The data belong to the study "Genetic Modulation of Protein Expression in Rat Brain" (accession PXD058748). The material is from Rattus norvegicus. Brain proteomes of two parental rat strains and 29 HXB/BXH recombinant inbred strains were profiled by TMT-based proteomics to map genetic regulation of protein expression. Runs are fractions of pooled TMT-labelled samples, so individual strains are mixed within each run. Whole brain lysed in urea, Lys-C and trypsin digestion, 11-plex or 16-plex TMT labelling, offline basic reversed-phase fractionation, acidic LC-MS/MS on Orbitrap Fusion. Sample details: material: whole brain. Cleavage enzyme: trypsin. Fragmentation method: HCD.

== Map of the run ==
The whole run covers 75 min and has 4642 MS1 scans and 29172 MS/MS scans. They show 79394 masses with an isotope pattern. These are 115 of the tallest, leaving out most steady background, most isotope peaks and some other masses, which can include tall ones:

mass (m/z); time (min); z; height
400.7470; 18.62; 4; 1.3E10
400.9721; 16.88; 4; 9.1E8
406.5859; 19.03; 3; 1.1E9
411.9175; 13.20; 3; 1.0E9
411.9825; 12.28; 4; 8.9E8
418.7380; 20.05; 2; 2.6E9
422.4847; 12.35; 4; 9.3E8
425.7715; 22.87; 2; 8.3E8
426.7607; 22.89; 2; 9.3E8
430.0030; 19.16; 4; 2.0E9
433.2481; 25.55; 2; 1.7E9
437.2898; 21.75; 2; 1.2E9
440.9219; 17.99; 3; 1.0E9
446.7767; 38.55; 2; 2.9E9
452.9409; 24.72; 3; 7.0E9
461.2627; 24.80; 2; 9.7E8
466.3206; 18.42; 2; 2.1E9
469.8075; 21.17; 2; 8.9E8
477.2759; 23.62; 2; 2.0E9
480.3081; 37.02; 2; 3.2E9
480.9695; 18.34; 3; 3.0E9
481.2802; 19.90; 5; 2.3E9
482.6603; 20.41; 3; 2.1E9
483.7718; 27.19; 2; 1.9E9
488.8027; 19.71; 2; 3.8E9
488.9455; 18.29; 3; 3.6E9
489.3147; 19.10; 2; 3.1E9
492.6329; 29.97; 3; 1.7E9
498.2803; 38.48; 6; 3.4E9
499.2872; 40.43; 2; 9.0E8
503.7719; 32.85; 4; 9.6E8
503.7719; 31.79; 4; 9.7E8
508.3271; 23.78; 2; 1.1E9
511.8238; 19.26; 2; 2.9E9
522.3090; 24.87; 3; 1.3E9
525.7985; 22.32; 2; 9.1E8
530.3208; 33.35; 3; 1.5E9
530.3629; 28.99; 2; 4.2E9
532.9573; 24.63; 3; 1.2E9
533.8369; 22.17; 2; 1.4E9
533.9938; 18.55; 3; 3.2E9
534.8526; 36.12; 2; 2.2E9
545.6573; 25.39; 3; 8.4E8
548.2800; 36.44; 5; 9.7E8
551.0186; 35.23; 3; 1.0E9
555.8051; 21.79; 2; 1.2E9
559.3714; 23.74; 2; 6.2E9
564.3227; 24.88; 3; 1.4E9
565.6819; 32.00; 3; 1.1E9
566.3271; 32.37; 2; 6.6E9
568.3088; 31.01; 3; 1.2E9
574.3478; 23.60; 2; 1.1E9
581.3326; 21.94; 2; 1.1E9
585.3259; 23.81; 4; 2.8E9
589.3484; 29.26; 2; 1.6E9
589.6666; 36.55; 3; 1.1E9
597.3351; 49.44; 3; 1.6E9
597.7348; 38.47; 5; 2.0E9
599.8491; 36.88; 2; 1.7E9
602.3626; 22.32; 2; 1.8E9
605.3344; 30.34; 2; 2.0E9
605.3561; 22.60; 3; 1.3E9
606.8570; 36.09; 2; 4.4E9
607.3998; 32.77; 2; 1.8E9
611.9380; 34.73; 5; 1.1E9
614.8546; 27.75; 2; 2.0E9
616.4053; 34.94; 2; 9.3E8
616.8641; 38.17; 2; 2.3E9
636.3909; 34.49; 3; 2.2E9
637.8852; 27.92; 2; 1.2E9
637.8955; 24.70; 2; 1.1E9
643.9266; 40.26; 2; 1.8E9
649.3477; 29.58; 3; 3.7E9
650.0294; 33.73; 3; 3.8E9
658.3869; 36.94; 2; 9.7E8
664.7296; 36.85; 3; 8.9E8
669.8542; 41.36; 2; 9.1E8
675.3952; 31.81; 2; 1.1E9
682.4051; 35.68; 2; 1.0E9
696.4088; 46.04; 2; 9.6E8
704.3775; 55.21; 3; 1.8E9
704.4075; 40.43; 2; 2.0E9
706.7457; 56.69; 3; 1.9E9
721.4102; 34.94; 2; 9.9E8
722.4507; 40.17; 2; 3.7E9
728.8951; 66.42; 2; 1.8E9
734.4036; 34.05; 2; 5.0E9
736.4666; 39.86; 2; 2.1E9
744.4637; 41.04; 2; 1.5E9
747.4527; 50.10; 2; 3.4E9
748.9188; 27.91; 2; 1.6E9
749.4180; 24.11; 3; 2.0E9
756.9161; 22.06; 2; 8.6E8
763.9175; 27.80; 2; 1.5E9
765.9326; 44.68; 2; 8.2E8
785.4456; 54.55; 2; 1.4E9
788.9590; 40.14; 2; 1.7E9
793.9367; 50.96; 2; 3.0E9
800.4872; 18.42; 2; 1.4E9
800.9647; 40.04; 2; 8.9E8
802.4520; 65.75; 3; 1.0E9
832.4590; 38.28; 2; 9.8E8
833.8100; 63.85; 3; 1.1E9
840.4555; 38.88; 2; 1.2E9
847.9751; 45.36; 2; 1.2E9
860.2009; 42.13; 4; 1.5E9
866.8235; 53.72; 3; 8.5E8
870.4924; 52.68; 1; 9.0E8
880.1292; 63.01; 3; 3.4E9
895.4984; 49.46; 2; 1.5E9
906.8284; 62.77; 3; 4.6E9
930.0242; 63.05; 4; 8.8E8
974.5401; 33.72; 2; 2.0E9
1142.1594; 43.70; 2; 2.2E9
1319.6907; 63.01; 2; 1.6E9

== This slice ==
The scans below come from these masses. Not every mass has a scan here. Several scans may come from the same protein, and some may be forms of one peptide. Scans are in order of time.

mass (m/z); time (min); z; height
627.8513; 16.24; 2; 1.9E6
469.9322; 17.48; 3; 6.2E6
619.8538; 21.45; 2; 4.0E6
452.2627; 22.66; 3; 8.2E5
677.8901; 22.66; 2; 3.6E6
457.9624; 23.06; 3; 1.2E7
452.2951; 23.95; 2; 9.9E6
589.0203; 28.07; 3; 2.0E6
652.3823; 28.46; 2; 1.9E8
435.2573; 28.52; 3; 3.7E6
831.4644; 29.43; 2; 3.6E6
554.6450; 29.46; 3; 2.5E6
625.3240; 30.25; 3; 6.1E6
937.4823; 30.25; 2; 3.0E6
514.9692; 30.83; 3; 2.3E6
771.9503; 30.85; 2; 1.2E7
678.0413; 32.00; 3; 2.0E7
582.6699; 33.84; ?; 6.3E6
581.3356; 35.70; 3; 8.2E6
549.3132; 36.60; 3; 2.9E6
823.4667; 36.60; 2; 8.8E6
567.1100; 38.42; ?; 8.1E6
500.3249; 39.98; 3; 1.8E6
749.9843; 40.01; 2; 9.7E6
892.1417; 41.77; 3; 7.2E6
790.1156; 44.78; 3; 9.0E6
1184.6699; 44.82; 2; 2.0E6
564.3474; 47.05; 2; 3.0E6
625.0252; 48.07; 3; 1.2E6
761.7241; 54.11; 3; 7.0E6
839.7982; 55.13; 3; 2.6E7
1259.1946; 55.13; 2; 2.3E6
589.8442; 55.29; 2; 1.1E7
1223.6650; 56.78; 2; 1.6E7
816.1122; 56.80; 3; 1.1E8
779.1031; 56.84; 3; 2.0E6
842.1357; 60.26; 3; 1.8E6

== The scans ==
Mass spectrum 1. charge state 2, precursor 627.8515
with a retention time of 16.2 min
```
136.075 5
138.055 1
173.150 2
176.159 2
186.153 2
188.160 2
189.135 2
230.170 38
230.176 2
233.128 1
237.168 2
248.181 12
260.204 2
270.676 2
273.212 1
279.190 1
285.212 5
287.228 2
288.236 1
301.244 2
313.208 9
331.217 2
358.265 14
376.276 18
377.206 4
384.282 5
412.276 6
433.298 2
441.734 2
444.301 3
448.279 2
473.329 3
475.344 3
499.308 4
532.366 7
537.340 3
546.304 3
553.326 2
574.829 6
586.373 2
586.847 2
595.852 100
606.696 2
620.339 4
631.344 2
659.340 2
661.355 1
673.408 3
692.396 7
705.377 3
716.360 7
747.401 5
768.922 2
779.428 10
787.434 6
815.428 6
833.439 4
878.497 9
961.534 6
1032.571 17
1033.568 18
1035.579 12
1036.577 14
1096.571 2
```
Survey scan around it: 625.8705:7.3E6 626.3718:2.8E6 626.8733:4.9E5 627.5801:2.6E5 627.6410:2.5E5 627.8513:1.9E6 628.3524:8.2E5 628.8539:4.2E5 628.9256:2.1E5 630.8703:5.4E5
Suggested sequence: [+229.1629]-M[+15.9949]VSC[+57.0215]GVK[+229.1629] - fairly high
From: EMAP like 6 (Eml6, A0ABK0LRF1)
Matched peaks:
* 230.170 = tag ion
* 358.265 = y1-18
* 376.276 = y1
* 377.206 = b1
* 412.276 = b2-64
* 448.279 = a2
* 475.344 = y2
* 499.308 = b3-64
* 532.366 = y3
* 595.852 = precursor-64^2
* 659.340 = b4-64
* 692.396 = y4
* 716.360 = b5-64
* 779.428 = y5
* 815.428 = b6-64
* 878.497 = y6

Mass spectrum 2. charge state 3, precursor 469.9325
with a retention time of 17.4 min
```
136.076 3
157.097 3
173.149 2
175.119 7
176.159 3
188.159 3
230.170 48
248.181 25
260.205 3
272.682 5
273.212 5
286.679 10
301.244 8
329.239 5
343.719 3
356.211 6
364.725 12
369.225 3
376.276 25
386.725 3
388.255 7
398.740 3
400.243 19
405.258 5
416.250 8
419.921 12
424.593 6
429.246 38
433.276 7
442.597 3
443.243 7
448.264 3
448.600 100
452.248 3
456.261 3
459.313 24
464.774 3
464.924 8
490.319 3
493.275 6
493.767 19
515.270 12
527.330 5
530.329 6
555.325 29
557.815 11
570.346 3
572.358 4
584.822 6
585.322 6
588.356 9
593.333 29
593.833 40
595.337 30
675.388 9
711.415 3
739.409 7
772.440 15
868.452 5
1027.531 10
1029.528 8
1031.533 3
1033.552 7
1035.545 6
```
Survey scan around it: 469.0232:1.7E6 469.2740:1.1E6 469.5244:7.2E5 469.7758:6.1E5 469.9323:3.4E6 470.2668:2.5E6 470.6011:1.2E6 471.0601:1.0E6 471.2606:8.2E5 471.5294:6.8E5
Suggested sequence: [+229.1629]-WRPSEM[+15.9949]K[+229.1629] - fairly high
From: Ubiquitin carboxyl-terminal hydrolase 47 (Usp47, A0A8I6A571)
Matched peaks:
* 230.170 = tag ion
* 286.679 = b2^2
* 376.276 = y1
* 388.255 = a1
* 416.250 = b1
* 443.243 = b5^2
* 448.600 = precursor-64^3
* 459.313 = y2-64
* 555.325 = b2-17
* 588.356 = y3-64
* 675.388 = y4-64
* 739.409 = b4-17
* 772.440 = y5-64
* 868.452 = b5-17

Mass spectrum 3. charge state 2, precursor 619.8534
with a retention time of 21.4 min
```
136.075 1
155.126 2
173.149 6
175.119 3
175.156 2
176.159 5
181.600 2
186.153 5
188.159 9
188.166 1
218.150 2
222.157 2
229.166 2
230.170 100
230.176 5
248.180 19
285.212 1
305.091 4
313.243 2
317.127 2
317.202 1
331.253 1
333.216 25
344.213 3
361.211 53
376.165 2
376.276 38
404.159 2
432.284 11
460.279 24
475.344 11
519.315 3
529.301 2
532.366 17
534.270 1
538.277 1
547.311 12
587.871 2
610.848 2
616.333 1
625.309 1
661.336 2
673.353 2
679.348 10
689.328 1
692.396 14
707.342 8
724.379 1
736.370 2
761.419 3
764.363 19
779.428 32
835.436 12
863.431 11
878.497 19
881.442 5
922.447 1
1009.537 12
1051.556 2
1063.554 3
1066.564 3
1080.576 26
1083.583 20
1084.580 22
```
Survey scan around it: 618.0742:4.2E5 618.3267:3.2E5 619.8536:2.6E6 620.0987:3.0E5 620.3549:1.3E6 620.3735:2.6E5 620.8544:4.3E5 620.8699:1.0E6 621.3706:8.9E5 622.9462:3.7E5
Compared with scan 1, this peptide measures about 16.00 Da lighter. Recurring here: scan 1's y1, y2, y3, y4, y5 and y6. Moved by the same mass: that scan's b1 to 361.211.
Suggested sequence: [+229.1629]-MVSC[+57.0215]GVK[+229.1629] - high
From: EMAP like 6 (Eml6, A0ABK0LRF1)
Matched peaks:
* 230.170 = tag ion
* 305.091 = internal SC[+57.0215]G
* 317.127 = internal C[+57.0215]GV
* 333.216 = a1
* 361.211 = b1
* 376.276 = y1
* 404.159 = internal VSC[+57.0215]G
* 432.284 = a2
* 460.279 = b2
* 475.344 = y2
* 519.315 = a3
* 529.301 = b3-18
* 532.366 = y3
* 547.311 = b3
* 610.848 = precursor-18^2
* 679.348 = a4
* 689.328 = b4-18
* 692.396 = y4
* 707.342 = b4
* 736.370 = a5
* 761.419 = y5-18
* 764.363 = b5
* 779.428 = y5
* 835.436 = a6
* 863.431 = b6
* 878.497 = y6

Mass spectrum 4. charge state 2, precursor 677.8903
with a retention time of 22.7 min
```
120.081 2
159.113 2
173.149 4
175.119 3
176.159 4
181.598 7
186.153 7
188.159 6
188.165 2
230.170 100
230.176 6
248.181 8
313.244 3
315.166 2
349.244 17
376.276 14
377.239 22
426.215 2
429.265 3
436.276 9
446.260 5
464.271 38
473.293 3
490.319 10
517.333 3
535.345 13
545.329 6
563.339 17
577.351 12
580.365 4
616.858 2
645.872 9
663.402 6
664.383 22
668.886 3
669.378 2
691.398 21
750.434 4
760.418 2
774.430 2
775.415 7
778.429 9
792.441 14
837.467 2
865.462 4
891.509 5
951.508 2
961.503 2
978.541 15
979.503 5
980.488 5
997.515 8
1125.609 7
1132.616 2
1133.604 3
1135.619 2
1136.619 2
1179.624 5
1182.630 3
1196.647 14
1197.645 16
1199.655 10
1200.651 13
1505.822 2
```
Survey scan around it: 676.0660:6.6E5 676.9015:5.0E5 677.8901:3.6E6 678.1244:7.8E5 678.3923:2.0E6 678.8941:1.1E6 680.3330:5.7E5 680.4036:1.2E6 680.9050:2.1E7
Suggested sequence: [+229.1629]-FSVQSSNK[+229.1629] - high
From: WD repeat domain 17 (Wdr17, A0A8I6A820)
Matched peaks:
* 120.081 = imm. F
* 230.170 = tag ion
* 315.166 = internal SVQ
* 349.244 = a1
* 376.276 = y1
* 377.239 = b1
* 436.276 = a2
* 446.260 = y6^2
* 464.271 = b2
* 473.293 = y2-17
* 490.319 = y2
* 535.345 = a3
* 545.329 = b3-18
* 563.339 = b3
* 577.351 = y3
* 663.402 = a4
* 664.383 = y4
* 668.886 = precursor-18^2
* 669.378 = precursor-17^2
* 691.398 = b4
* 750.434 = a5
* 760.418 = b5-18
* 774.430 = y5-18
* 775.415 = y5-17
* 778.429 = b5
* 792.441 = y5
* 837.467 = a6
* 865.462 = b6
* 891.509 = y6
* 951.508 = a7
* 961.503 = b7-18
* 978.541 = y7
* 979.503 = b7

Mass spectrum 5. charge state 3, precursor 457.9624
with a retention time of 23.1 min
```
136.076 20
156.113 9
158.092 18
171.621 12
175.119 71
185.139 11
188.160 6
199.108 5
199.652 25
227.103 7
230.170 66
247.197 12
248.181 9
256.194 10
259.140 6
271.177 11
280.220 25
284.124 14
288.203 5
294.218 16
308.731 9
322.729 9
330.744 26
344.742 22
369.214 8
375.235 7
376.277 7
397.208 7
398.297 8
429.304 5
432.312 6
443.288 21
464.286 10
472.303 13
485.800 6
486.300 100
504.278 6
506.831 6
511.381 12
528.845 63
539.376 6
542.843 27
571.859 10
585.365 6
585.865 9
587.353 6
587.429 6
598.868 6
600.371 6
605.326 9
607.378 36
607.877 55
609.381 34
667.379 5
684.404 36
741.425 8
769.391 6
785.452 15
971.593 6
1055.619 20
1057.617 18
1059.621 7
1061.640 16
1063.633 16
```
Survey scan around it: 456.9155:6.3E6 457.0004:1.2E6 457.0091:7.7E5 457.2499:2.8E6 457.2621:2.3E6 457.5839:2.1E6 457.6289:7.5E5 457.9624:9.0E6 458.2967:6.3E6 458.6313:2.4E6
Suggested sequence: [+229.1629]-K[+229.1629]TPEGLLR - high
From: Leucine rich adaptor protein 1 (Lurap1, D4A8G3)
Matched peaks:
* 158.092 = y1-17
* 175.119 = y1
* 230.170 = tag ion
* 271.177 = y2-17
* 284.124 = internal PEG
* 288.203 = y2
* 294.218 = b1^2
* 344.742 = b2^2
* 397.208 = internal PEGL
* 486.300 = b5^2
* 542.843 = b6^2
* 587.353 = y5
* 587.429 = b1
* 667.379 = y6-17
* 684.404 = y6
* 785.452 = y7
* 971.593 = b5

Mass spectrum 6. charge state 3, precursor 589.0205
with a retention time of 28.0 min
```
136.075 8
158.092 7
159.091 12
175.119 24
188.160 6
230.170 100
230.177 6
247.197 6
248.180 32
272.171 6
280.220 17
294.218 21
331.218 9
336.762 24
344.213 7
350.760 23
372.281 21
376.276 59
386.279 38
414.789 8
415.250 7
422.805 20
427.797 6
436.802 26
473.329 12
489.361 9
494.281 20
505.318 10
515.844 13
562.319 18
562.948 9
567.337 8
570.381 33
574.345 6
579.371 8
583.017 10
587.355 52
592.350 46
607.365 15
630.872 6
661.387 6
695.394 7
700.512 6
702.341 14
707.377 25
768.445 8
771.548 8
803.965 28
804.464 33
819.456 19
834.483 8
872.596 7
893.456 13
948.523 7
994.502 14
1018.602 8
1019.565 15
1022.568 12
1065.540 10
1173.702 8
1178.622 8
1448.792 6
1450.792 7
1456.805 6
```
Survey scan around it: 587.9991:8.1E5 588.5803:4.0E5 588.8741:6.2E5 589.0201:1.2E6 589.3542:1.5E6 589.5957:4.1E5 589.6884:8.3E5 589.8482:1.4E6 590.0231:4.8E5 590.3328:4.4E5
Suggested sequence: [+229.1629]-K[+229.1629]LATWDSEK[+229.1629] - high
From: Glutamate receptor ionotropic, delta-1 (Grid1, Q62640)
Matched peaks:
* 159.091 = imm. W
* 230.170 = tag ion
* 294.218 = b1^2
* 350.760 = b2^2
* 376.276 = y1
* 386.279 = b3^2
* 427.797 = b4-18^2
* 436.802 = b4^2
* 505.318 = y2
* 574.345 = y3-18
* 583.017 = precursor-18^3
* 587.355 = b6^2
* 592.350 = y3
* 630.872 = b7^2
* 695.394 = b8^2
* 700.512 = b2
* 707.377 = y4
* 771.548 = b3
* 872.596 = b4
* 893.456 = y5
* 994.502 = y6
* 1065.540 = y7
* 1173.702 = b6
* 1178.622 = y8
Probably mixed in: [+229.1629]-NAFVTGIAR, charge 2, m/z 589.35; its peaks: y1 175.119, b2 415.250, b3 562.319, b4 661.387, b6 819.456, y8 834.483

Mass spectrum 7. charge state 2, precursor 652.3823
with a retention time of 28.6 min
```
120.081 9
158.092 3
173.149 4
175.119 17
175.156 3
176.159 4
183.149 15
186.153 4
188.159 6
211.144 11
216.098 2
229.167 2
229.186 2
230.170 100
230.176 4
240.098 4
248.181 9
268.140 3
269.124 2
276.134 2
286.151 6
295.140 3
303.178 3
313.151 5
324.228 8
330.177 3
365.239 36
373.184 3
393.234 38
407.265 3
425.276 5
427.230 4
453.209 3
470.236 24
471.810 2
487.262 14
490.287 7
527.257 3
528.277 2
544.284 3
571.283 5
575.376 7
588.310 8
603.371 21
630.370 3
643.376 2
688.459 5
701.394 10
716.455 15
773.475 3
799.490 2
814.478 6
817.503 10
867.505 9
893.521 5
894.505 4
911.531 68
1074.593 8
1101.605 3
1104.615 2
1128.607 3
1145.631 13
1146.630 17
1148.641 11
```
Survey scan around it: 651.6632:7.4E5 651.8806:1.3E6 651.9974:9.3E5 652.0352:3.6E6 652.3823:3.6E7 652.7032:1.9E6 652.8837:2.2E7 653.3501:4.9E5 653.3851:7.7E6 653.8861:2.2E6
Suggested sequence: [+229.1629]-YPIITPSQR - high
From: Brevican core protein (Bcan, P55068)
Matched peaks:
* 158.092 = y1-17
* 175.119 = y1
* 183.149 = internal PI-28
* 211.144 = internal PI
* 216.098 = internal SQ
* 230.170 = tag ion
* 286.151 = y2-17
* 295.140 = internal PSQ-18
* 303.178 = y2
* 313.151 = internal PSQ
* 324.228 = internal PII
* 365.239 = a1
* 373.184 = y3-17
* 393.234 = b1
* 425.276 = internal PIIT
* 470.236 = y4-17
* 487.262 = y4
* 490.287 = b2
* 571.283 = y5-17
* 575.376 = a3
* 588.310 = y5
* 603.371 = b3
* 643.376 = precursor-18^2
* 688.459 = a4
* 701.394 = y6
* 716.455 = b4
* 799.490 = b5-18
* 814.478 = y7
* 817.503 = b5
* 893.521 = y8-18
* 894.505 = y8-17
* 911.531 = y8

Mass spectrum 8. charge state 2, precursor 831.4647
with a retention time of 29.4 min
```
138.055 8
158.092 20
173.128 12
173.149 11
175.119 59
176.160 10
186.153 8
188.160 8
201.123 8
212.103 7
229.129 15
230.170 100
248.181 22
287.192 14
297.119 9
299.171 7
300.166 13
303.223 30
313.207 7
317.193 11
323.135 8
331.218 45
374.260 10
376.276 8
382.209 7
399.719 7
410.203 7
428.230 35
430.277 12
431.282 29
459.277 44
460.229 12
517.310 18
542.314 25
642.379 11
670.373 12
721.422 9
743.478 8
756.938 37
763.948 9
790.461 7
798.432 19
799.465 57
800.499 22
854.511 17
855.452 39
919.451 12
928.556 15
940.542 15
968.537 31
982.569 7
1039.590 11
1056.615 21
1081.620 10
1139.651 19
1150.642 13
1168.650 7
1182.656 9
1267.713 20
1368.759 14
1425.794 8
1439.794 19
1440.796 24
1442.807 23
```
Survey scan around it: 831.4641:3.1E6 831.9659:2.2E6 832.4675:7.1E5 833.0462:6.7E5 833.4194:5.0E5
Suggested sequence: [+229.1629]-TQM[+15.9949]QQGLISIAAR - high
From: Ral GTPase-activating protein subunit alpha-1 (Ralgapa1, O55007)
Matched peaks:
* 158.092 = y1-17
* 175.119 = y1
* 229.129 = y2-17
* 230.170 = tag ion
* 299.171 = internal QGL
* 300.166 = y3-17
* 303.223 = a1
* 317.193 = y3
* 331.218 = b1
* 430.277 = y4
* 431.282 = a2
* 459.277 = b2
* 517.310 = y5
* 542.314 = b3-64
* 670.373 = b4-64
* 743.478 = y7
* 798.432 = b5-64
* 799.465 = precursor-64^2
* 800.499 = y8
* 855.452 = b6-64
* 919.451 = b6
* 928.556 = y9
* 968.537 = b7-64
* 1039.590 = y10-17
* 1056.615 = y10
* 1081.620 = b8-64
* 1139.651 = y11-64
* 1168.650 = b9-64
* 1267.713 = y12-64

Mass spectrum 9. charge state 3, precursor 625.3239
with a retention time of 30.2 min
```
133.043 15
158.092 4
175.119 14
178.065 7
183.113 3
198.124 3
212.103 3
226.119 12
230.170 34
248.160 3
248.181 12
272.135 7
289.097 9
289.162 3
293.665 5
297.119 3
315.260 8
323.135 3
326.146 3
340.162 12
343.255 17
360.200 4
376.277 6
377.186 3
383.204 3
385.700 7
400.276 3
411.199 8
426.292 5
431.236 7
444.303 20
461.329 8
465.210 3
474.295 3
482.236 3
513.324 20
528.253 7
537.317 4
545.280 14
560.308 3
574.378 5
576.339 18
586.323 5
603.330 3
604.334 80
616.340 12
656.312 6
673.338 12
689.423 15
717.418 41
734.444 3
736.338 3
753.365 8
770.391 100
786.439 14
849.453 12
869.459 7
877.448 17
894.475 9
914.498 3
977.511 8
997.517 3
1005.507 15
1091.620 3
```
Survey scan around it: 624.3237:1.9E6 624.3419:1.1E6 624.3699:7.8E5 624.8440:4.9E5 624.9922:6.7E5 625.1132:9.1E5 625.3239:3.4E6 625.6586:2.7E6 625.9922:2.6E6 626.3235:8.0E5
Suggested sequence: [+229.1629]-ITC[+57.0215]LC[+57.0215]QVPQNAANR - high
From: Alanine--tRNA ligase, cytoplasmic (Aars1, P50475)
Matched peaks:
* 133.043 = imm. C(cam)
* 158.092 = y1-17
* 175.119 = y1
* 198.124 = internal PQ-28
* 226.119 = internal PQ
* 230.170 = tag ion
* 272.135 = y2-17
* 289.097 = internal C[+57.0215]Q
* 289.162 = y2
* 315.260 = a1
* 340.162 = internal PQN
* 343.255 = b1
* 360.200 = y3
* 377.186 = y7-17^2
* 385.700 = y7^2
* 411.199 = internal PQNA
* 426.292 = b2-18
* 431.236 = y4
* 444.303 = b2
* 482.236 = internal PQNAA
* 528.253 = y5-17
* 545.280 = y5
* 576.339 = a3
* 586.323 = b3-18
* 604.334 = b3
* 656.312 = y6-17
* 673.338 = y6
* 689.423 = a4
* 717.418 = b4
* 753.365 = y7-17
* 770.391 = y7
* 849.453 = a5
* 869.459 = y8
* 877.448 = b5
* 977.511 = a6
* 997.517 = y9
* 1005.507 = b6

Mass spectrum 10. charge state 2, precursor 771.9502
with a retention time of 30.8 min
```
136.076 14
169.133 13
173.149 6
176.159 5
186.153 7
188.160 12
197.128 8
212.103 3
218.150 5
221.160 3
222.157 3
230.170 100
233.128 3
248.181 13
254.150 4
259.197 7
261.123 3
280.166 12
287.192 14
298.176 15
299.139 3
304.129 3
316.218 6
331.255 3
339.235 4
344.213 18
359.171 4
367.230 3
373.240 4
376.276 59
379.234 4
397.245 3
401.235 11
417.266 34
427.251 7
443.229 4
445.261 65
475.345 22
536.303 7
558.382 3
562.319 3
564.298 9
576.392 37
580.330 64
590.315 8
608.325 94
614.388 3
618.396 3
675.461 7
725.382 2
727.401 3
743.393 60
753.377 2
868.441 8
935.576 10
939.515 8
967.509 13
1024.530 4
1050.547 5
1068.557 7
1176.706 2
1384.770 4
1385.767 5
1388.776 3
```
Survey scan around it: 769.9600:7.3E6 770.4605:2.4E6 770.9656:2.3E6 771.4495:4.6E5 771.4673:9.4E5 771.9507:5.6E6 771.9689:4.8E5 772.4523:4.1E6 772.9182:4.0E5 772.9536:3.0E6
Suggested sequence: [+229.1629]-GGTYYPVTVK[+229.1629] - high
From: Methylcrotonoyl-CoA carboxylase beta chain, mitochondrial (Mccc2, Q5XIT9)
Matched peaks:
* 136.076 = imm. Y
* 169.133 = internal PV-28
* 197.128 = internal PV
* 230.170 = tag ion
* 233.128 = internal YP-28
* 259.197 = a1
* 261.123 = internal YP
* 280.166 = internal PVT-18
* 287.192 = b1
* 298.176 = internal PVT
* 316.218 = a2
* 344.213 = b2
* 376.276 = y1
* 397.245 = internal PVTV
* 417.266 = a3
* 427.251 = b3-18
* 445.261 = b3
* 475.345 = y2
* 558.382 = y3-18
* 576.392 = y3
* 580.330 = a4
* 590.315 = b4-18
* 608.325 = b4
* 675.461 = y4
* 753.377 = b5-18
* 868.441 = b6
* 935.576 = y6
* 939.515 = a7
* 967.509 = b7
* 1050.547 = b8-18
* 1068.557 = b8

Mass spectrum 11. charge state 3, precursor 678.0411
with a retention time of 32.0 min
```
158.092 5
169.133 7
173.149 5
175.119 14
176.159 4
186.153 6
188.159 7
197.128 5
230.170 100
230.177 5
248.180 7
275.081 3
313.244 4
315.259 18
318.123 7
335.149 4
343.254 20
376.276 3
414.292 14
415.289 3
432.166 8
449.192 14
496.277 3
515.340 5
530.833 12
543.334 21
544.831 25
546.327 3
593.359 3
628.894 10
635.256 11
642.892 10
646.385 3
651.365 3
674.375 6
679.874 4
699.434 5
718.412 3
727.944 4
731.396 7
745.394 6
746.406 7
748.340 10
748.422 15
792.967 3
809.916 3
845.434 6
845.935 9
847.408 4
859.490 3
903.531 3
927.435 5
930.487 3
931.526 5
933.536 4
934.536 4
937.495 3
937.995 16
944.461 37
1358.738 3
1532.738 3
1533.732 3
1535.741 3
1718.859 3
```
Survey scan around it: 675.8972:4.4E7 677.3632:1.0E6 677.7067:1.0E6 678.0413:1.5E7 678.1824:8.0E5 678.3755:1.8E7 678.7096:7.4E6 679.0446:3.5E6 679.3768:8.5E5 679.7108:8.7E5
Suggested sequence: [+229.1629]-IAEMGK[+229.1629]PVLGENC[+57.0215]R - high
From: Sodium/calcium exchanger 2 (Slc8a2, P48768)
Matched peaks:
* 158.092 = y1-17
* 169.133 = internal PV-28
* 175.119 = y1
* 197.128 = internal PV
* 230.170 = tag ion
* 275.081 = internal NC[+57.0215]
* 315.259 = a1
* 318.123 = y2-17
* 335.149 = y2
* 343.254 = b1
* 414.292 = b2
* 415.289 = internal GK[+229.1629]
* 432.166 = y3-17
* 449.192 = y3
* 496.277 = internal PVLGE
* 515.340 = a3
* 543.334 = b3
* 544.831 = b6^2
* 546.327 = internal MGK[+229.1629]
* 593.359 = b7^2
* 635.256 = y5
* 642.892 = b8^2
* 651.365 = y9^2
* 674.375 = b4
* 679.874 = y10^2
* 699.434 = b9^2
* 727.944 = b10^2
* 731.396 = b5
* 745.394 = y11^2
* 748.340 = y6
* 809.916 = y12^2
* 845.434 = y13^2
* 845.935 = y13^2 M+1
* 847.408 = y7
* 927.435 = y8-17
* 944.461 = y8
* 1358.738 = y10

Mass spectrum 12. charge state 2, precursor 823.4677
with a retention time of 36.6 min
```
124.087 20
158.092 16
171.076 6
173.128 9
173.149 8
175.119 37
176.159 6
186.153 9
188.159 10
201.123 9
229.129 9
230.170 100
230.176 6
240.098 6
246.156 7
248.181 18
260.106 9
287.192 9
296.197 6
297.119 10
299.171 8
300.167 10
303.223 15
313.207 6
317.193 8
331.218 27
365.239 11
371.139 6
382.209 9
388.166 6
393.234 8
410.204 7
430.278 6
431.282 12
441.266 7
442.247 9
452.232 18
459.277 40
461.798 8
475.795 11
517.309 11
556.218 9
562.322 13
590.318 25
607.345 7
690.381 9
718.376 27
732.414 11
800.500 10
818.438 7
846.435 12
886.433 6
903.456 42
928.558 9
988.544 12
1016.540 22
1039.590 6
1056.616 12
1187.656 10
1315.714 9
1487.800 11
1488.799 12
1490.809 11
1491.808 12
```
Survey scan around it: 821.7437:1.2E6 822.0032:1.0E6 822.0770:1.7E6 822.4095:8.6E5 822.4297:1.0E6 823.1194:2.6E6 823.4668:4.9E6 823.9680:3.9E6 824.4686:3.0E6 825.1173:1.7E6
Against scan 8, the neutral mass is about 15.99 Da lighter. The peaks in common include that scan's b2, y1, y3, y4, y5, y8, y9 and y10. Shifted by that mass: scan 8's b6 to 903.456.
Suggested sequence: [+229.1629]-TQMQQGLISIAAR - high
From: Ral GTPase-activating protein subunit alpha-1 (Ralgapa1, O55007)
Matched peaks:
* 158.092 = y1-17
* 173.128 = internal IS-28
* 175.119 = y1
* 201.123 = internal IS
* 229.129 = y2-17
* 230.170 = tag ion
* 246.156 = y2
* 260.106 = internal QM
* 299.171 = internal QGL
* 300.167 = y3-17
* 303.223 = a1
* 317.193 = y3
* 331.218 = b1
* 388.166 = internal QMQ
* 430.278 = y4
* 431.282 = a2
* 441.266 = b2-18
* 442.247 = b2-17
* 459.277 = b2
* 517.309 = y5
* 562.322 = a3
* 590.318 = b3
* 690.381 = a4
* 718.376 = b4
* 800.500 = y8
* 818.438 = a5
* 846.435 = b5
* 886.433 = b6-17
* 903.456 = b6
* 928.558 = y9
* 988.544 = a7
* 1016.540 = b7
* 1039.590 = y10-17
* 1056.616 = y10
* 1187.656 = y11
* 1315.714 = y12

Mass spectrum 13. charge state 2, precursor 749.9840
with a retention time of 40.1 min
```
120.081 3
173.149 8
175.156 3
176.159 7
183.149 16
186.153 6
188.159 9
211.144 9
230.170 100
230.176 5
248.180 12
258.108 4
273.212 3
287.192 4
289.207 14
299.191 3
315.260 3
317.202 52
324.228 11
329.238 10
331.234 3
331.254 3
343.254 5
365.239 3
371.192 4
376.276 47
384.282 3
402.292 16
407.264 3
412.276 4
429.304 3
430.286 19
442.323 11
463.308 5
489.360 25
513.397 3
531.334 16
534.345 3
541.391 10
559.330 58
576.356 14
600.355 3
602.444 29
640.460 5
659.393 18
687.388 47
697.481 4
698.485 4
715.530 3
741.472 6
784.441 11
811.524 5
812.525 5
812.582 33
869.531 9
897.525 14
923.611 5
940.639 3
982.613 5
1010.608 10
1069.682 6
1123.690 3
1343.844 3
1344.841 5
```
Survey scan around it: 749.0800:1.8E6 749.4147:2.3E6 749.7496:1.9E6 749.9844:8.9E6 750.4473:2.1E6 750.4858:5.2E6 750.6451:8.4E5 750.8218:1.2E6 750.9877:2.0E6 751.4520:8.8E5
Suggested sequence: [+229.1629]-SIEQPILLK[+229.1629] - high
From: Ras GTPase-activating protein 3 (Rasa3, Q9QYJ2)
Matched peaks:
* 183.149 = internal PI-28
* 211.144 = internal PI
* 230.170 = tag ion
* 258.108 = internal EQ
* 289.207 = a1
* 317.202 = b1
* 324.228 = internal PIL
* 371.192 = internal IEQ
* 376.276 = y1
* 402.292 = a2
* 412.276 = b2-18
* 430.286 = b2
* 489.360 = y2
* 531.334 = a3
* 559.330 = b3
* 602.444 = y3
* 659.393 = a4
* 687.388 = b4
* 715.530 = y4
* 741.472 = precursor-17^2
* 784.441 = b5
* 812.582 = y5
* 869.531 = a6
* 897.525 = b6
* 923.611 = y6-17
* 940.639 = y6
* 982.613 = a7
* 1010.608 = b7
* 1069.682 = y7
* 1123.690 = b8

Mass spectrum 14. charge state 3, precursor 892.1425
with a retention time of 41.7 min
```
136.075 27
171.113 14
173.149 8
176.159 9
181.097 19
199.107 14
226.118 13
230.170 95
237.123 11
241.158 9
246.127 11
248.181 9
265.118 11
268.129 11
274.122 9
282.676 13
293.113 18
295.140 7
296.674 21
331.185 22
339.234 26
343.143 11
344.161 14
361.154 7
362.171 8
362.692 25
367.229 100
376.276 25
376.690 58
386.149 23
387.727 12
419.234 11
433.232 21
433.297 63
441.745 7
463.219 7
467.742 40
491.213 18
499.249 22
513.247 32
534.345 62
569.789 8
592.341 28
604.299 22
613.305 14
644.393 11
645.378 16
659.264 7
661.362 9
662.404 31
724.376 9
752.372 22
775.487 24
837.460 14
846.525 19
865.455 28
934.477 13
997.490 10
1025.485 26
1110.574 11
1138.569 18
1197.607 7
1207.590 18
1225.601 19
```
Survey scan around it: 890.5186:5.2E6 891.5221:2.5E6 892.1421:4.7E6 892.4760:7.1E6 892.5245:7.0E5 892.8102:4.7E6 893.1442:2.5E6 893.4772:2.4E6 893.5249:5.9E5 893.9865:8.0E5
Suggested sequence: [+229.1629]-HPQC[+57.0215]LC[+57.0215]LSPTYELALQTGK[+229.1629] - high
From: RNA helicase (Ddx19b, A0A8I6GAE6)
Matched peaks:
* 136.075 = imm. Y
* 171.113 = internal PT-28
* 181.097 = internal PT-18
* 199.107 = internal PT
* 226.118 = internal PQ
* 230.170 = tag ion
* 237.123 = internal TY-28
* 246.127 = internal C[+57.0215]L-28
* 265.118 = internal TY
* 274.122 = internal C[+57.0215]L
* 293.113 = internal YE
* 296.674 = b3^2
* 339.234 = a1
* 343.143 = internal C[+57.0215]LS-18
* 344.161 = internal PTY-18
* 361.154 = internal C[+57.0215]LS
* 362.171 = internal PTY
* 367.229 = b1
* 376.276 = y1
* 376.690 = b4^2
* 386.149 = internal PQC[+57.0215]
* 433.232 = b5^2
* 433.297 = y2
* 491.213 = internal PTYE
* 513.247 = b6^2
* 534.345 = y3
* 569.789 = b7^2
* 592.341 = b3
* 604.299 = b8-18^2
* 613.305 = b8^2
* 644.393 = y4-18
* 645.378 = y4-17
* 659.264 = internal PQC[+57.0215]LC[+57.0215]
* 662.404 = y4
* 724.376 = a4
* 752.372 = b4
* 775.487 = y5
* 837.460 = a5
* 846.525 = y6
* 865.455 = b5
* 997.490 = a6
* 1025.485 = b6
* 1110.574 = a7
* 1138.569 = b7
* 1197.607 = a8
* 1207.590 = b8-18
* 1225.601 = b8

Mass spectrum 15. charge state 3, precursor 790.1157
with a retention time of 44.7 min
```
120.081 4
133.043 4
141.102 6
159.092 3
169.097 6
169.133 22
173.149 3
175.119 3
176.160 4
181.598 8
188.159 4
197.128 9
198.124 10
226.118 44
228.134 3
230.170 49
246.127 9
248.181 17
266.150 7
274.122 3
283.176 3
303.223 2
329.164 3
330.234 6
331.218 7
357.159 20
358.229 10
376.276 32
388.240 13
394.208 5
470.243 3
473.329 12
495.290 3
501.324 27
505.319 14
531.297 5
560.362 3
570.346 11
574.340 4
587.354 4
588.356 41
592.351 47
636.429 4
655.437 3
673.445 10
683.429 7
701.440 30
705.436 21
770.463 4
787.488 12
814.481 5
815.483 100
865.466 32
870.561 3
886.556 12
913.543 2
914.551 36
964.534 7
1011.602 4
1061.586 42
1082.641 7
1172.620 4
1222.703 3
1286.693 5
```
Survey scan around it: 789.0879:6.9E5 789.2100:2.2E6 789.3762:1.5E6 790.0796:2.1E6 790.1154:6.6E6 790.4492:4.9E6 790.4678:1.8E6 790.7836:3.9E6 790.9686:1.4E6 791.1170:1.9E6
Suggested sequence: [+229.1629]-TGISLNVPAPQPVC[+57.0215]ISEK[+229.1629] - high
From: Ral GTPase-activating protein subunit alpha-1 (Ralgapa1, O55007)
Matched peaks:
* 133.043 = imm. C(cam)
* 141.102 = internal PA-28
* 169.097 = internal PA
* 169.133 = internal VP-28
* 197.128 = internal VP
* 198.124 = internal PQ-28
* 226.118 = internal PQ
* 228.134 = internal LN
* 230.170 = tag ion
* 246.127 = internal C[+57.0215]I-28
* 266.150 = internal PAP
* 274.122 = internal C[+57.0215]I
* 303.223 = a1
* 331.218 = b1
* 357.159 = internal PVC[+57.0215]
* 376.276 = y1
* 388.240 = b2
* 394.208 = internal PAPQ
* 470.243 = internal PVC[+57.0215]I
* 473.329 = a3
* 501.324 = b3
* 505.319 = y2
* 531.297 = y7^2
* 560.362 = a4
* 570.346 = b4-18
* 574.340 = y3-18
* 588.356 = b4
* 592.351 = y3
* 673.445 = a5
* 683.429 = b5-18
* 701.440 = b5
* 705.436 = y4
* 787.488 = a6
* 815.483 = b6
* 865.466 = y5
* 886.556 = a7
* 914.551 = b7
* 964.534 = y6
* 1011.602 = b8
* 1061.586 = y7
* 1082.641 = b9
* 1172.620 = y8-17
* 1286.693 = y9

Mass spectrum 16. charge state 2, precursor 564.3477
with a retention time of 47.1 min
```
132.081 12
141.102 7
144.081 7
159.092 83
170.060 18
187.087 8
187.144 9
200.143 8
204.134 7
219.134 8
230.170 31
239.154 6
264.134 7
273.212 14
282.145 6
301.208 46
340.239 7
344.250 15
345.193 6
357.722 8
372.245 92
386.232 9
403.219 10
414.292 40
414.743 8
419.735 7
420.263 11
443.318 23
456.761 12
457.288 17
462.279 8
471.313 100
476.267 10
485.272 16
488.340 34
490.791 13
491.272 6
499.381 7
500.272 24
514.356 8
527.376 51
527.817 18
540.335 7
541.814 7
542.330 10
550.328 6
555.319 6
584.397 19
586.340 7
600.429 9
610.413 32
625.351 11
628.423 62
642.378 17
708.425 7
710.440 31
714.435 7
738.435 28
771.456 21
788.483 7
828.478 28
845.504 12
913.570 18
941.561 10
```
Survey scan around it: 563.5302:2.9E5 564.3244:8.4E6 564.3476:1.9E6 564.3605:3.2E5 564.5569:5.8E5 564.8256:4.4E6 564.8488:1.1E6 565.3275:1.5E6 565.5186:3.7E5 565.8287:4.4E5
Suggested sequence: [+229.1629]-ALLTPPSSL - high
From: Brevican core protein (Bcan, P55068)
Matched peaks:
* 219.134 = y2
* 230.170 = tag ion
* 264.134 = internal PPS-18
* 273.212 = a1
* 282.145 = internal PPS
* 301.208 = b1
* 403.219 = y4
* 414.292 = b2
* 499.381 = a3
* 500.272 = y5
* 527.376 = b3
* 600.429 = a4
* 610.413 = b4-18
* 628.423 = b4

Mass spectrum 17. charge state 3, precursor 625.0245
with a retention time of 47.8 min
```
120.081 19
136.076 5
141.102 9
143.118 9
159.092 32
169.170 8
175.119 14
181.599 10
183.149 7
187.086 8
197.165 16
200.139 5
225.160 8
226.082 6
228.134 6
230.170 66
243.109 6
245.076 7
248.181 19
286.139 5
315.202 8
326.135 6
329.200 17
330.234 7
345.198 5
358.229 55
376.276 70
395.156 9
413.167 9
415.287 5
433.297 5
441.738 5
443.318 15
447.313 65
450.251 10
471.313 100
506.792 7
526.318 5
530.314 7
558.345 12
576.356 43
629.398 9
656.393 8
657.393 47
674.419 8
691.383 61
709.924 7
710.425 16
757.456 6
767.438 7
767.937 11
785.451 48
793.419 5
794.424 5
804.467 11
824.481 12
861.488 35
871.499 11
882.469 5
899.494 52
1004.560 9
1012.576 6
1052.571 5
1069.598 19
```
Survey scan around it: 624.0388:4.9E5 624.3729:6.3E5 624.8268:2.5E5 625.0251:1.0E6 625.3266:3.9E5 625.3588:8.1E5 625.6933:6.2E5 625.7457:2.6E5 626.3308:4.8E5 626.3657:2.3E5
Suggested sequence: [+229.1629]-QIWQNLGLDEAK[+229.1629] - high
From: Alanine--tRNA ligase, cytoplasmic (Aars1, P50475)
Matched peaks:
* 159.092 = imm. W
* 200.139 = internal NL-28
* 228.134 = internal NL
* 230.170 = tag ion
* 243.109 = internal QN
* 245.076 = internal DE
* 286.139 = internal GLD
* 330.234 = a1
* 358.229 = b1
* 376.276 = y1
* 443.318 = a2
* 447.313 = y2
* 471.313 = b2
* 558.345 = y3-18
* 576.356 = y3
* 629.398 = a3
* 657.393 = b3
* 691.383 = y4
* 757.456 = a4
* 767.438 = b4-18
* 785.451 = b4
* 804.467 = y5
* 861.488 = y6
* 871.499 = a5
* 882.469 = b5-17
* 899.494 = b5
* 1012.576 = b6
* 1052.571 = b7-17
* 1069.598 = b7

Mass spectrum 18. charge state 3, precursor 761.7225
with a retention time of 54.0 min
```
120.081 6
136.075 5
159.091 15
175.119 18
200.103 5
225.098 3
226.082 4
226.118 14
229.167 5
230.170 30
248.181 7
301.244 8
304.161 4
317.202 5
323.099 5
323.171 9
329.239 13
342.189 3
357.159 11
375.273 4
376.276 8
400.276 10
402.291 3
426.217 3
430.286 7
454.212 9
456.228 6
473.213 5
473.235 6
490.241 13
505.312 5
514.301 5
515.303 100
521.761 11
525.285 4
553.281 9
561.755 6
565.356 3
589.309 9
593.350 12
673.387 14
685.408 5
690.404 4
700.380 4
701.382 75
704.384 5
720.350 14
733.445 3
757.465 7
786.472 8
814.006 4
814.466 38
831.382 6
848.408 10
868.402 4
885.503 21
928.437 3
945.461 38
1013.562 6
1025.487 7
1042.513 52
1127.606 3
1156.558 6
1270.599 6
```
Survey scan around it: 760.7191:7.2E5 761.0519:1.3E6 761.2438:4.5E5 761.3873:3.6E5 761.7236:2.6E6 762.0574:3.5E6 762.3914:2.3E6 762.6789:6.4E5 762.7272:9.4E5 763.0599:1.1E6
Suggested sequence: [+229.1629]-VADWLAQNNPPQMVWER - high
From: Centrosomal protein 170 (Cep170, A0A0G2K315)
Matched peaks:
* 159.091 = imm. W
* 175.119 = y1
* 200.103 = internal AQ
* 226.118 = internal PQ
* 230.170 = tag ion
* 301.244 = a1
* 304.161 = y2
* 323.171 = internal PPQ
* 329.239 = b1
* 357.159 = internal PQM
* 400.276 = b2
* 454.212 = internal PPQM
* 456.228 = internal PQMV
* 473.213 = y3-17
* 473.235 = y7^2
* 490.241 = y3
* 515.303 = b3
* 521.761 = y8^2
* 553.281 = internal PPQMV
* 589.309 = y4
* 673.387 = a4
* 701.382 = b4
* 720.350 = y5
* 786.472 = a5
* 814.466 = b5
* 831.382 = y6-17
* 848.408 = y6
* 885.503 = b6
* 928.437 = y7-17
* 945.461 = y7
* 1013.562 = b7
* 1025.487 = y8-17
* 1042.513 = y8
* 1127.606 = b8
* 1156.558 = y9
* 1270.599 = y10

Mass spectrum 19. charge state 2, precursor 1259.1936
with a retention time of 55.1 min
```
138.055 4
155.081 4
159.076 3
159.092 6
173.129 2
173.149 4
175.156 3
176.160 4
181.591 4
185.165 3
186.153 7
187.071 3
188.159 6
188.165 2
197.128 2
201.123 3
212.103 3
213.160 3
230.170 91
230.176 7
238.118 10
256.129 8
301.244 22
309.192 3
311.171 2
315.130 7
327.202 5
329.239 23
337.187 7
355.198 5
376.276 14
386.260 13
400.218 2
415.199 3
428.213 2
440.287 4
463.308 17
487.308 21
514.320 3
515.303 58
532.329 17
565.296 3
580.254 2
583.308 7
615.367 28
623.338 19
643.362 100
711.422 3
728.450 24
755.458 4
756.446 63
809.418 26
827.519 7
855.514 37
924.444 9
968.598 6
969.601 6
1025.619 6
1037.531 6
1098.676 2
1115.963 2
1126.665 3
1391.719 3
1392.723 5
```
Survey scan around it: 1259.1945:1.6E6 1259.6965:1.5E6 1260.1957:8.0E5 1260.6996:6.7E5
Suggested sequence: [+229.1629]-VGEQIVIGTPGTVLDWC[+57.0215]SK[+229.1629] - high
From: RNA helicase (Ddx19b, A0A8I6GAE6)
Matched peaks:
* 155.081 = internal PG
* 159.076 = internal GT
* 159.092 = imm. W
* 173.129 = internal TV-28
* 185.165 = internal IV-28
* 187.071 = internal GE
* 201.123 = internal TV
* 213.160 = internal IV
* 230.170 = tag ion
* 238.118 = internal GTP-18
* 256.129 = internal GTP
* 301.244 = a1
* 315.130 = internal GEQ
* 329.239 = b1
* 355.198 = internal PGTV
* 376.276 = y1
* 386.260 = b2
* 415.199 = internal LDW
* 428.213 = internal GEQI
* 463.308 = y2
* 487.308 = a3
* 515.303 = b3
* 583.308 = internal PGTVLD
* 615.367 = a4
* 623.338 = y3
* 643.362 = b4
* 728.450 = a5
* 756.446 = b5
* 809.418 = y4
* 827.519 = a6
* 855.514 = b6
* 924.444 = y5
* 968.598 = b7
* 969.601 = b7 M+1
* 1025.619 = b8
* 1037.531 = y6
* 1098.676 = a9
* 1126.665 = b9
* 1391.719 = y10
* 1392.723 = y10 M+1

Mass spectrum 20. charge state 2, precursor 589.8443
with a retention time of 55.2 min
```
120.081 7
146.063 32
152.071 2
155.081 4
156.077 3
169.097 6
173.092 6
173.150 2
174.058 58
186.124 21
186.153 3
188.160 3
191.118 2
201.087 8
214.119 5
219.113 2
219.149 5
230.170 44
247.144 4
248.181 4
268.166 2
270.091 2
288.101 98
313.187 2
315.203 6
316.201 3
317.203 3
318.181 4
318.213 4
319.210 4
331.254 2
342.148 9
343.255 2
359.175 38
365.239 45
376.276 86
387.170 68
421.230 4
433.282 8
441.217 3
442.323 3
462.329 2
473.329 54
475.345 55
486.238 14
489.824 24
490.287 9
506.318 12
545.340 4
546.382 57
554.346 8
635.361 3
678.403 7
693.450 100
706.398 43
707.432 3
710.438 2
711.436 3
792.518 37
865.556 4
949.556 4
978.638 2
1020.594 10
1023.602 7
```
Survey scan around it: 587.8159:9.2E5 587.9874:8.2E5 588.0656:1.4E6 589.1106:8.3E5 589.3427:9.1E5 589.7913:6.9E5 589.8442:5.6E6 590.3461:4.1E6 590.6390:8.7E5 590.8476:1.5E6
Suggested sequence: [+42.0106]-MNVVFAVK[+229.1629] - high
From: Vacuolar protein sorting-associated protein 45 (Vps45, O08700)
Matched peaks:
* 120.081 = imm. F
* 146.063 = a1
* 174.058 = b1
* 186.124 = internal NV-28
* 191.118 = internal FA-28
* 214.119 = internal NV
* 219.113 = internal FA
* 219.149 = internal VF-28
* 230.170 = tag ion
* 247.144 = internal VF
* 270.091 = b2-18
* 288.101 = b2
* 313.187 = internal NVV
* 318.181 = internal VFA
* 359.175 = a3
* 376.276 = y1
* 387.170 = b3
* 475.345 = y2
* 486.238 = b4
* 546.382 = y3
* 693.450 = y4
* 792.518 = y5

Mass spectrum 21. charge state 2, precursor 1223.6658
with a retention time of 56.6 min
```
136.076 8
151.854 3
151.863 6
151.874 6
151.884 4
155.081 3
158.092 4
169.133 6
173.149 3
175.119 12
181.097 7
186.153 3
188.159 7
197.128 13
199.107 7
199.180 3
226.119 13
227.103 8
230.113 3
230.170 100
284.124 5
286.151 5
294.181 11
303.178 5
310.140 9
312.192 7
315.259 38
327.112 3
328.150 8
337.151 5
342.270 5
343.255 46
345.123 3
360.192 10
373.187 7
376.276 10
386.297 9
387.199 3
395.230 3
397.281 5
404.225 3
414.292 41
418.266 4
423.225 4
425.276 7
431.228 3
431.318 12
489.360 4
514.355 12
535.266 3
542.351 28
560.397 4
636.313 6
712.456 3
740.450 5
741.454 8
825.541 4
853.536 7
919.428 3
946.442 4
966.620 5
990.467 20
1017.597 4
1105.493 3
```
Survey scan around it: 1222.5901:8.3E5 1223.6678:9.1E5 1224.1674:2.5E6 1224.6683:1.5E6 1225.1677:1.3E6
Suggested sequence: [+229.1629]-IAQPTLLLYVDAGPETMTQR - high
From: Adenylate kinase isoenzyme 1 (Ak1, P39069)
Matched peaks:
* 136.076 = imm. Y
* 155.081 = internal GP
* 158.092 = y1-17
* 175.119 = y1
* 181.097 = internal PT-18
* 199.107 = internal PT
* 226.119 = internal QP
* 227.103 = internal PE
* 230.113 = internal TQ
* 230.170 = tag ion
* 284.124 = internal GPE
* 286.151 = y2-17
* 294.181 = internal PTL-18
* 303.178 = y2
* 310.140 = internal PET-18
* 312.192 = internal PTL
* 315.259 = a1
* 328.150 = internal PET
* 343.255 = b1
* 386.297 = a2
* 387.199 = y3-17
* 404.225 = y3
* 414.292 = b2
* 425.276 = internal PTLL
* 514.355 = a3
* 535.266 = y4
* 542.351 = b3
* 636.313 = y5
* 712.456 = a5
* 740.450 = b5
* 825.541 = a6
* 853.536 = b6
* 919.428 = y8
* 966.620 = b7
* 990.467 = y9
* 1105.493 = y10

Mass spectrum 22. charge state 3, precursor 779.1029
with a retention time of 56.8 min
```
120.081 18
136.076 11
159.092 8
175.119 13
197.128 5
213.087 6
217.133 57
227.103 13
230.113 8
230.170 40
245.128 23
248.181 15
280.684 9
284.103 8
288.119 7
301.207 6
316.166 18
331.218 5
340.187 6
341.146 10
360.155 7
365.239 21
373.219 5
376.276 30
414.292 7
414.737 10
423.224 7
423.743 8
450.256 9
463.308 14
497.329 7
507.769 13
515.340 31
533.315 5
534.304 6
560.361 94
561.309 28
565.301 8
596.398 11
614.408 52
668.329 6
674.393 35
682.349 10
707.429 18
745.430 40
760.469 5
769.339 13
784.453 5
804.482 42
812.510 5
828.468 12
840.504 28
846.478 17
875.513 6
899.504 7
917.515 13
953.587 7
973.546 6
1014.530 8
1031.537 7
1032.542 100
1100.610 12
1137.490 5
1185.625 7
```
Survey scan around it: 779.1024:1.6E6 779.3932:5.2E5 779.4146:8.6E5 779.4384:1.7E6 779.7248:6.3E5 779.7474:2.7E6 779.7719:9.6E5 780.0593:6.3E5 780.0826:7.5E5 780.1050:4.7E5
Suggested sequence: [+229.1629]-TTELATADPFALAPFPSK[+229.1629] - high
From: AP2-associated protein kinase 1 (Aak1, A0A8I6A6D5)
Matched peaks:
* 120.081 = imm. F
* 213.087 = internal DP
* 217.133 = internal PF-28
* 230.170 = tag ion
* 245.128 = internal PF
* 280.684 = y3^2
* 288.119 = internal TAD
* 316.166 = internal PFA
* 331.218 = b1
* 360.155 = internal DPF
* 376.276 = y1
* 463.308 = y2
* 533.315 = a3
* 560.361 = y3
* 561.309 = b3
* 674.393 = b4
* 707.429 = y4
* 745.430 = b5
* 804.482 = y5
* 828.468 = b6-18
* 846.478 = b6
* 875.513 = y6
* 899.504 = b7-18
* 917.515 = b7
* 1014.530 = b8-18
* 1032.542 = b8

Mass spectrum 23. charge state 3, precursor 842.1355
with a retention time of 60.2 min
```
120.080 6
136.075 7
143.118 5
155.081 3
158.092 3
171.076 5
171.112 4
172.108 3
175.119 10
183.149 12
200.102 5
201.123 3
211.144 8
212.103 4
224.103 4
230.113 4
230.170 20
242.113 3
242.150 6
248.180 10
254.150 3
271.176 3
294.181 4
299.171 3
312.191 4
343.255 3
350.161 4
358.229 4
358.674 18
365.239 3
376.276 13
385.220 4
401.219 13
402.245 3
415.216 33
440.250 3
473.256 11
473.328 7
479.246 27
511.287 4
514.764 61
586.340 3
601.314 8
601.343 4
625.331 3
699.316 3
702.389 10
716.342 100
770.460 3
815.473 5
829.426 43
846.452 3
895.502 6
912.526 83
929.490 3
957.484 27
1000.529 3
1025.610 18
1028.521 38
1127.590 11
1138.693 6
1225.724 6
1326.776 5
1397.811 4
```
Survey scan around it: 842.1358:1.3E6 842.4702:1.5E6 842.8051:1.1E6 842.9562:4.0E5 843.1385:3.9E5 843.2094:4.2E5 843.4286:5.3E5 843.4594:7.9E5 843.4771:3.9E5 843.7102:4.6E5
Suggested sequence: [+229.1629]-QDQDIQAVATSLLPLTQANLR - high
From: Shiftless antiviral inhibitor of ribosomal frameshifting protein homolog (Shfl, Q5RJN4)
Matched peaks:
* 143.118 = internal AV-28
* 158.092 = y1-17
* 171.112 = internal AV
* 172.108 = internal QA-28
* 175.119 = y1
* 183.149 = internal LP-28
* 200.102 = internal QA
* 201.123 = internal SL
* 211.144 = internal LP
* 212.103 = internal TQ-18
* 230.113 = internal TQ
* 230.170 = tag ion
* 242.150 = internal IQ
* 271.176 = y2-17
* 294.181 = internal PLT-18
* 299.171 = internal QAV
* 312.191 = internal PLT
* 358.229 = b1
* 385.220 = y3-17
* 402.245 = y3
* 440.250 = internal PLTQ
* 473.256 = b2
* 511.287 = internal PLTQA
* 601.314 = b3
* 601.343 = y5
* 625.331 = internal PLTQAN
* 699.316 = b4-17
* 702.389 = y6
* 716.342 = b4
* 815.473 = y7
* 829.426 = b5
* 895.502 = y8-17
* 912.526 = y8
* 929.490 = a6
* 957.484 = b6
* 1000.529 = a7
* 1025.610 = y9
* 1028.521 = b7
* 1127.590 = b8
* 1138.693 = y10
* 1225.724 = y11
* 1326.776 = y12
* 1397.811 = y13

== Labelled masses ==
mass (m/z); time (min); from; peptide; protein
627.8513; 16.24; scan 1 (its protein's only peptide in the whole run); [+229.1629]-M[+15.9949]VSC[+57.0215]GVK[+229.1629]; Eml6 (rests on one peptide)
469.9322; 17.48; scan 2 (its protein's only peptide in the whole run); [+229.1629]-WRPSEM[+15.9949]K[+229.1629]; Usp47 (rests on one peptide)
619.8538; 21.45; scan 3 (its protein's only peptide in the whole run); [+229.1629]-MVSC[+57.0215]GVK[+229.1629]; Eml6 (rests on one peptide)
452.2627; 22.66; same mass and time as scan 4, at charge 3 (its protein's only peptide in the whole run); [+229.1629]-FSVQSSNK[+229.1629]; Wdr17 (rests on one peptide)
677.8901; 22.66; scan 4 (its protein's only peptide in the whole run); [+229.1629]-FSVQSSNK[+229.1629]; Wdr17 (rests on one peptide)
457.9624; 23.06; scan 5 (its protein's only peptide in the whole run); [+229.1629]-K[+229.1629]TPEGLLR; Lurap1 (rests on one peptide)
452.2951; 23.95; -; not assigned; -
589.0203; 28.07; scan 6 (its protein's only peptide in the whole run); [+229.1629]-K[+229.1629]LATWDSEK[+229.1629]; Grid1 (rests on one peptide)
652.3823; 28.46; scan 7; [+229.1629]-YPIITPSQR; Bcan
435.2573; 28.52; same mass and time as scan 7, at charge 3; [+229.1629]-YPIITPSQR; Bcan
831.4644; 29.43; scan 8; [+229.1629]-TQM[+15.9949]QQGLISIAAR; Ralgapa1
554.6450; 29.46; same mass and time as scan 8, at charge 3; [+229.1629]-TQM[+15.9949]QQGLISIAAR; Ralgapa1
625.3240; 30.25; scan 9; [+229.1629]-ITC[+57.0215]LC[+57.0215]QVPQNAANR; Aars1
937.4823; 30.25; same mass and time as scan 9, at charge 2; [+229.1629]-ITC[+57.0215]LC[+57.0215]QVPQNAANR; Aars1
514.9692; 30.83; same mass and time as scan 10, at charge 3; [+229.1629]-GGTYYPVTVK[+229.1629]; Mccc2
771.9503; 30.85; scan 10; [+229.1629]-GGTYYPVTVK[+229.1629]; Mccc2
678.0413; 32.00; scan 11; [+229.1629]-IAEMGK[+229.1629]PVLGENC[+57.0215]R; Slc8a2
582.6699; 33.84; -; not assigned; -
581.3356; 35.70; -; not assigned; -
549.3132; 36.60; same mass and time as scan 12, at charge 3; [+229.1629]-TQMQQGLISIAAR; Ralgapa1
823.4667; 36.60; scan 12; [+229.1629]-TQMQQGLISIAAR; Ralgapa1
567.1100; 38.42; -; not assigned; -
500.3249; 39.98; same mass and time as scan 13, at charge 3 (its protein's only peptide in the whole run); [+229.1629]-SIEQPILLK[+229.1629]; Rasa3 (rests on one peptide)
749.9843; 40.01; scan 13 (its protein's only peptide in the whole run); [+229.1629]-SIEQPILLK[+229.1629]; Rasa3 (rests on one peptide)
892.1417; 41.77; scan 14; [+229.1629]-HPQC[+57.0215]LC[+57.0215]LSPTYELALQTGK[+229.1629]; Ddx19b
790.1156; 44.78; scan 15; [+229.1629]-TGISLNVPAPQPVC[+57.0215]ISEK[+229.1629]; Ralgapa1
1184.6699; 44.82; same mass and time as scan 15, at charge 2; [+229.1629]-TGISLNVPAPQPVC[+57.0215]ISEK[+229.1629]; Ralgapa1
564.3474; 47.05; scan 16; [+229.1629]-ALLTPPSSL; Bcan
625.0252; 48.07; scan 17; [+229.1629]-QIWQNLGLDEAK[+229.1629]; Aars1
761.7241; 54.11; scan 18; [+229.1629]-VADWLAQNNPPQMVWER; Cep170
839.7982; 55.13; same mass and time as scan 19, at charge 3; [+229.1629]-VGEQIVIGTPGTVLDWC[+57.0215]SK[+229.1629]; Ddx19b
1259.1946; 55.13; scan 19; [+229.1629]-VGEQIVIGTPGTVLDWC[+57.0215]SK[+229.1629]; Ddx19b
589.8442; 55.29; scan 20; [+42.0106]-MNVVFAVK[+229.1629]; Vps45
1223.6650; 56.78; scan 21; [+229.1629]-IAQPTLLLYVDAGPETMTQR; Ak1
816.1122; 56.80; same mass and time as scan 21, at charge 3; [+229.1629]-IAQPTLLLYVDAGPETMTQR; Ak1
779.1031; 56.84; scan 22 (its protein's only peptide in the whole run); [+229.1629]-TTELATADPFALAPFPSK[+229.1629]; Aak1 (rests on one peptide)
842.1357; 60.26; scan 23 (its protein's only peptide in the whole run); [+229.1629]-QDQDIQAVATSLLPLTQANLR; Shfl (rests on one peptide)

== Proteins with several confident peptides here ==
- Scans 7 and 16: 2 peptides of Brevican core protein (Bcan, P55068). These scans cover residues 312-320 and 875-883 of its 883 residues.
- Scans 8, 12 and 15: 2 peptides of Ral GTPase-activating protein subunit alpha-1 (Ralgapa1, O55007). These scans cover residues 1494-1506 and 1698-1715 of its 2035 residues.
- Scans 9 and 17: 2 peptides of Alanine--tRNA ligase, cytoplasmic (Aars1, P50475). These scans cover residues 154-165 and 899-912 of its 968 residues.
- Scans 14 and 19: 2 peptides of RNA helicase (Ddx19b, A0A8I6GAE6). These scans cover residues 175-193 and 222-240 of its 492 residues.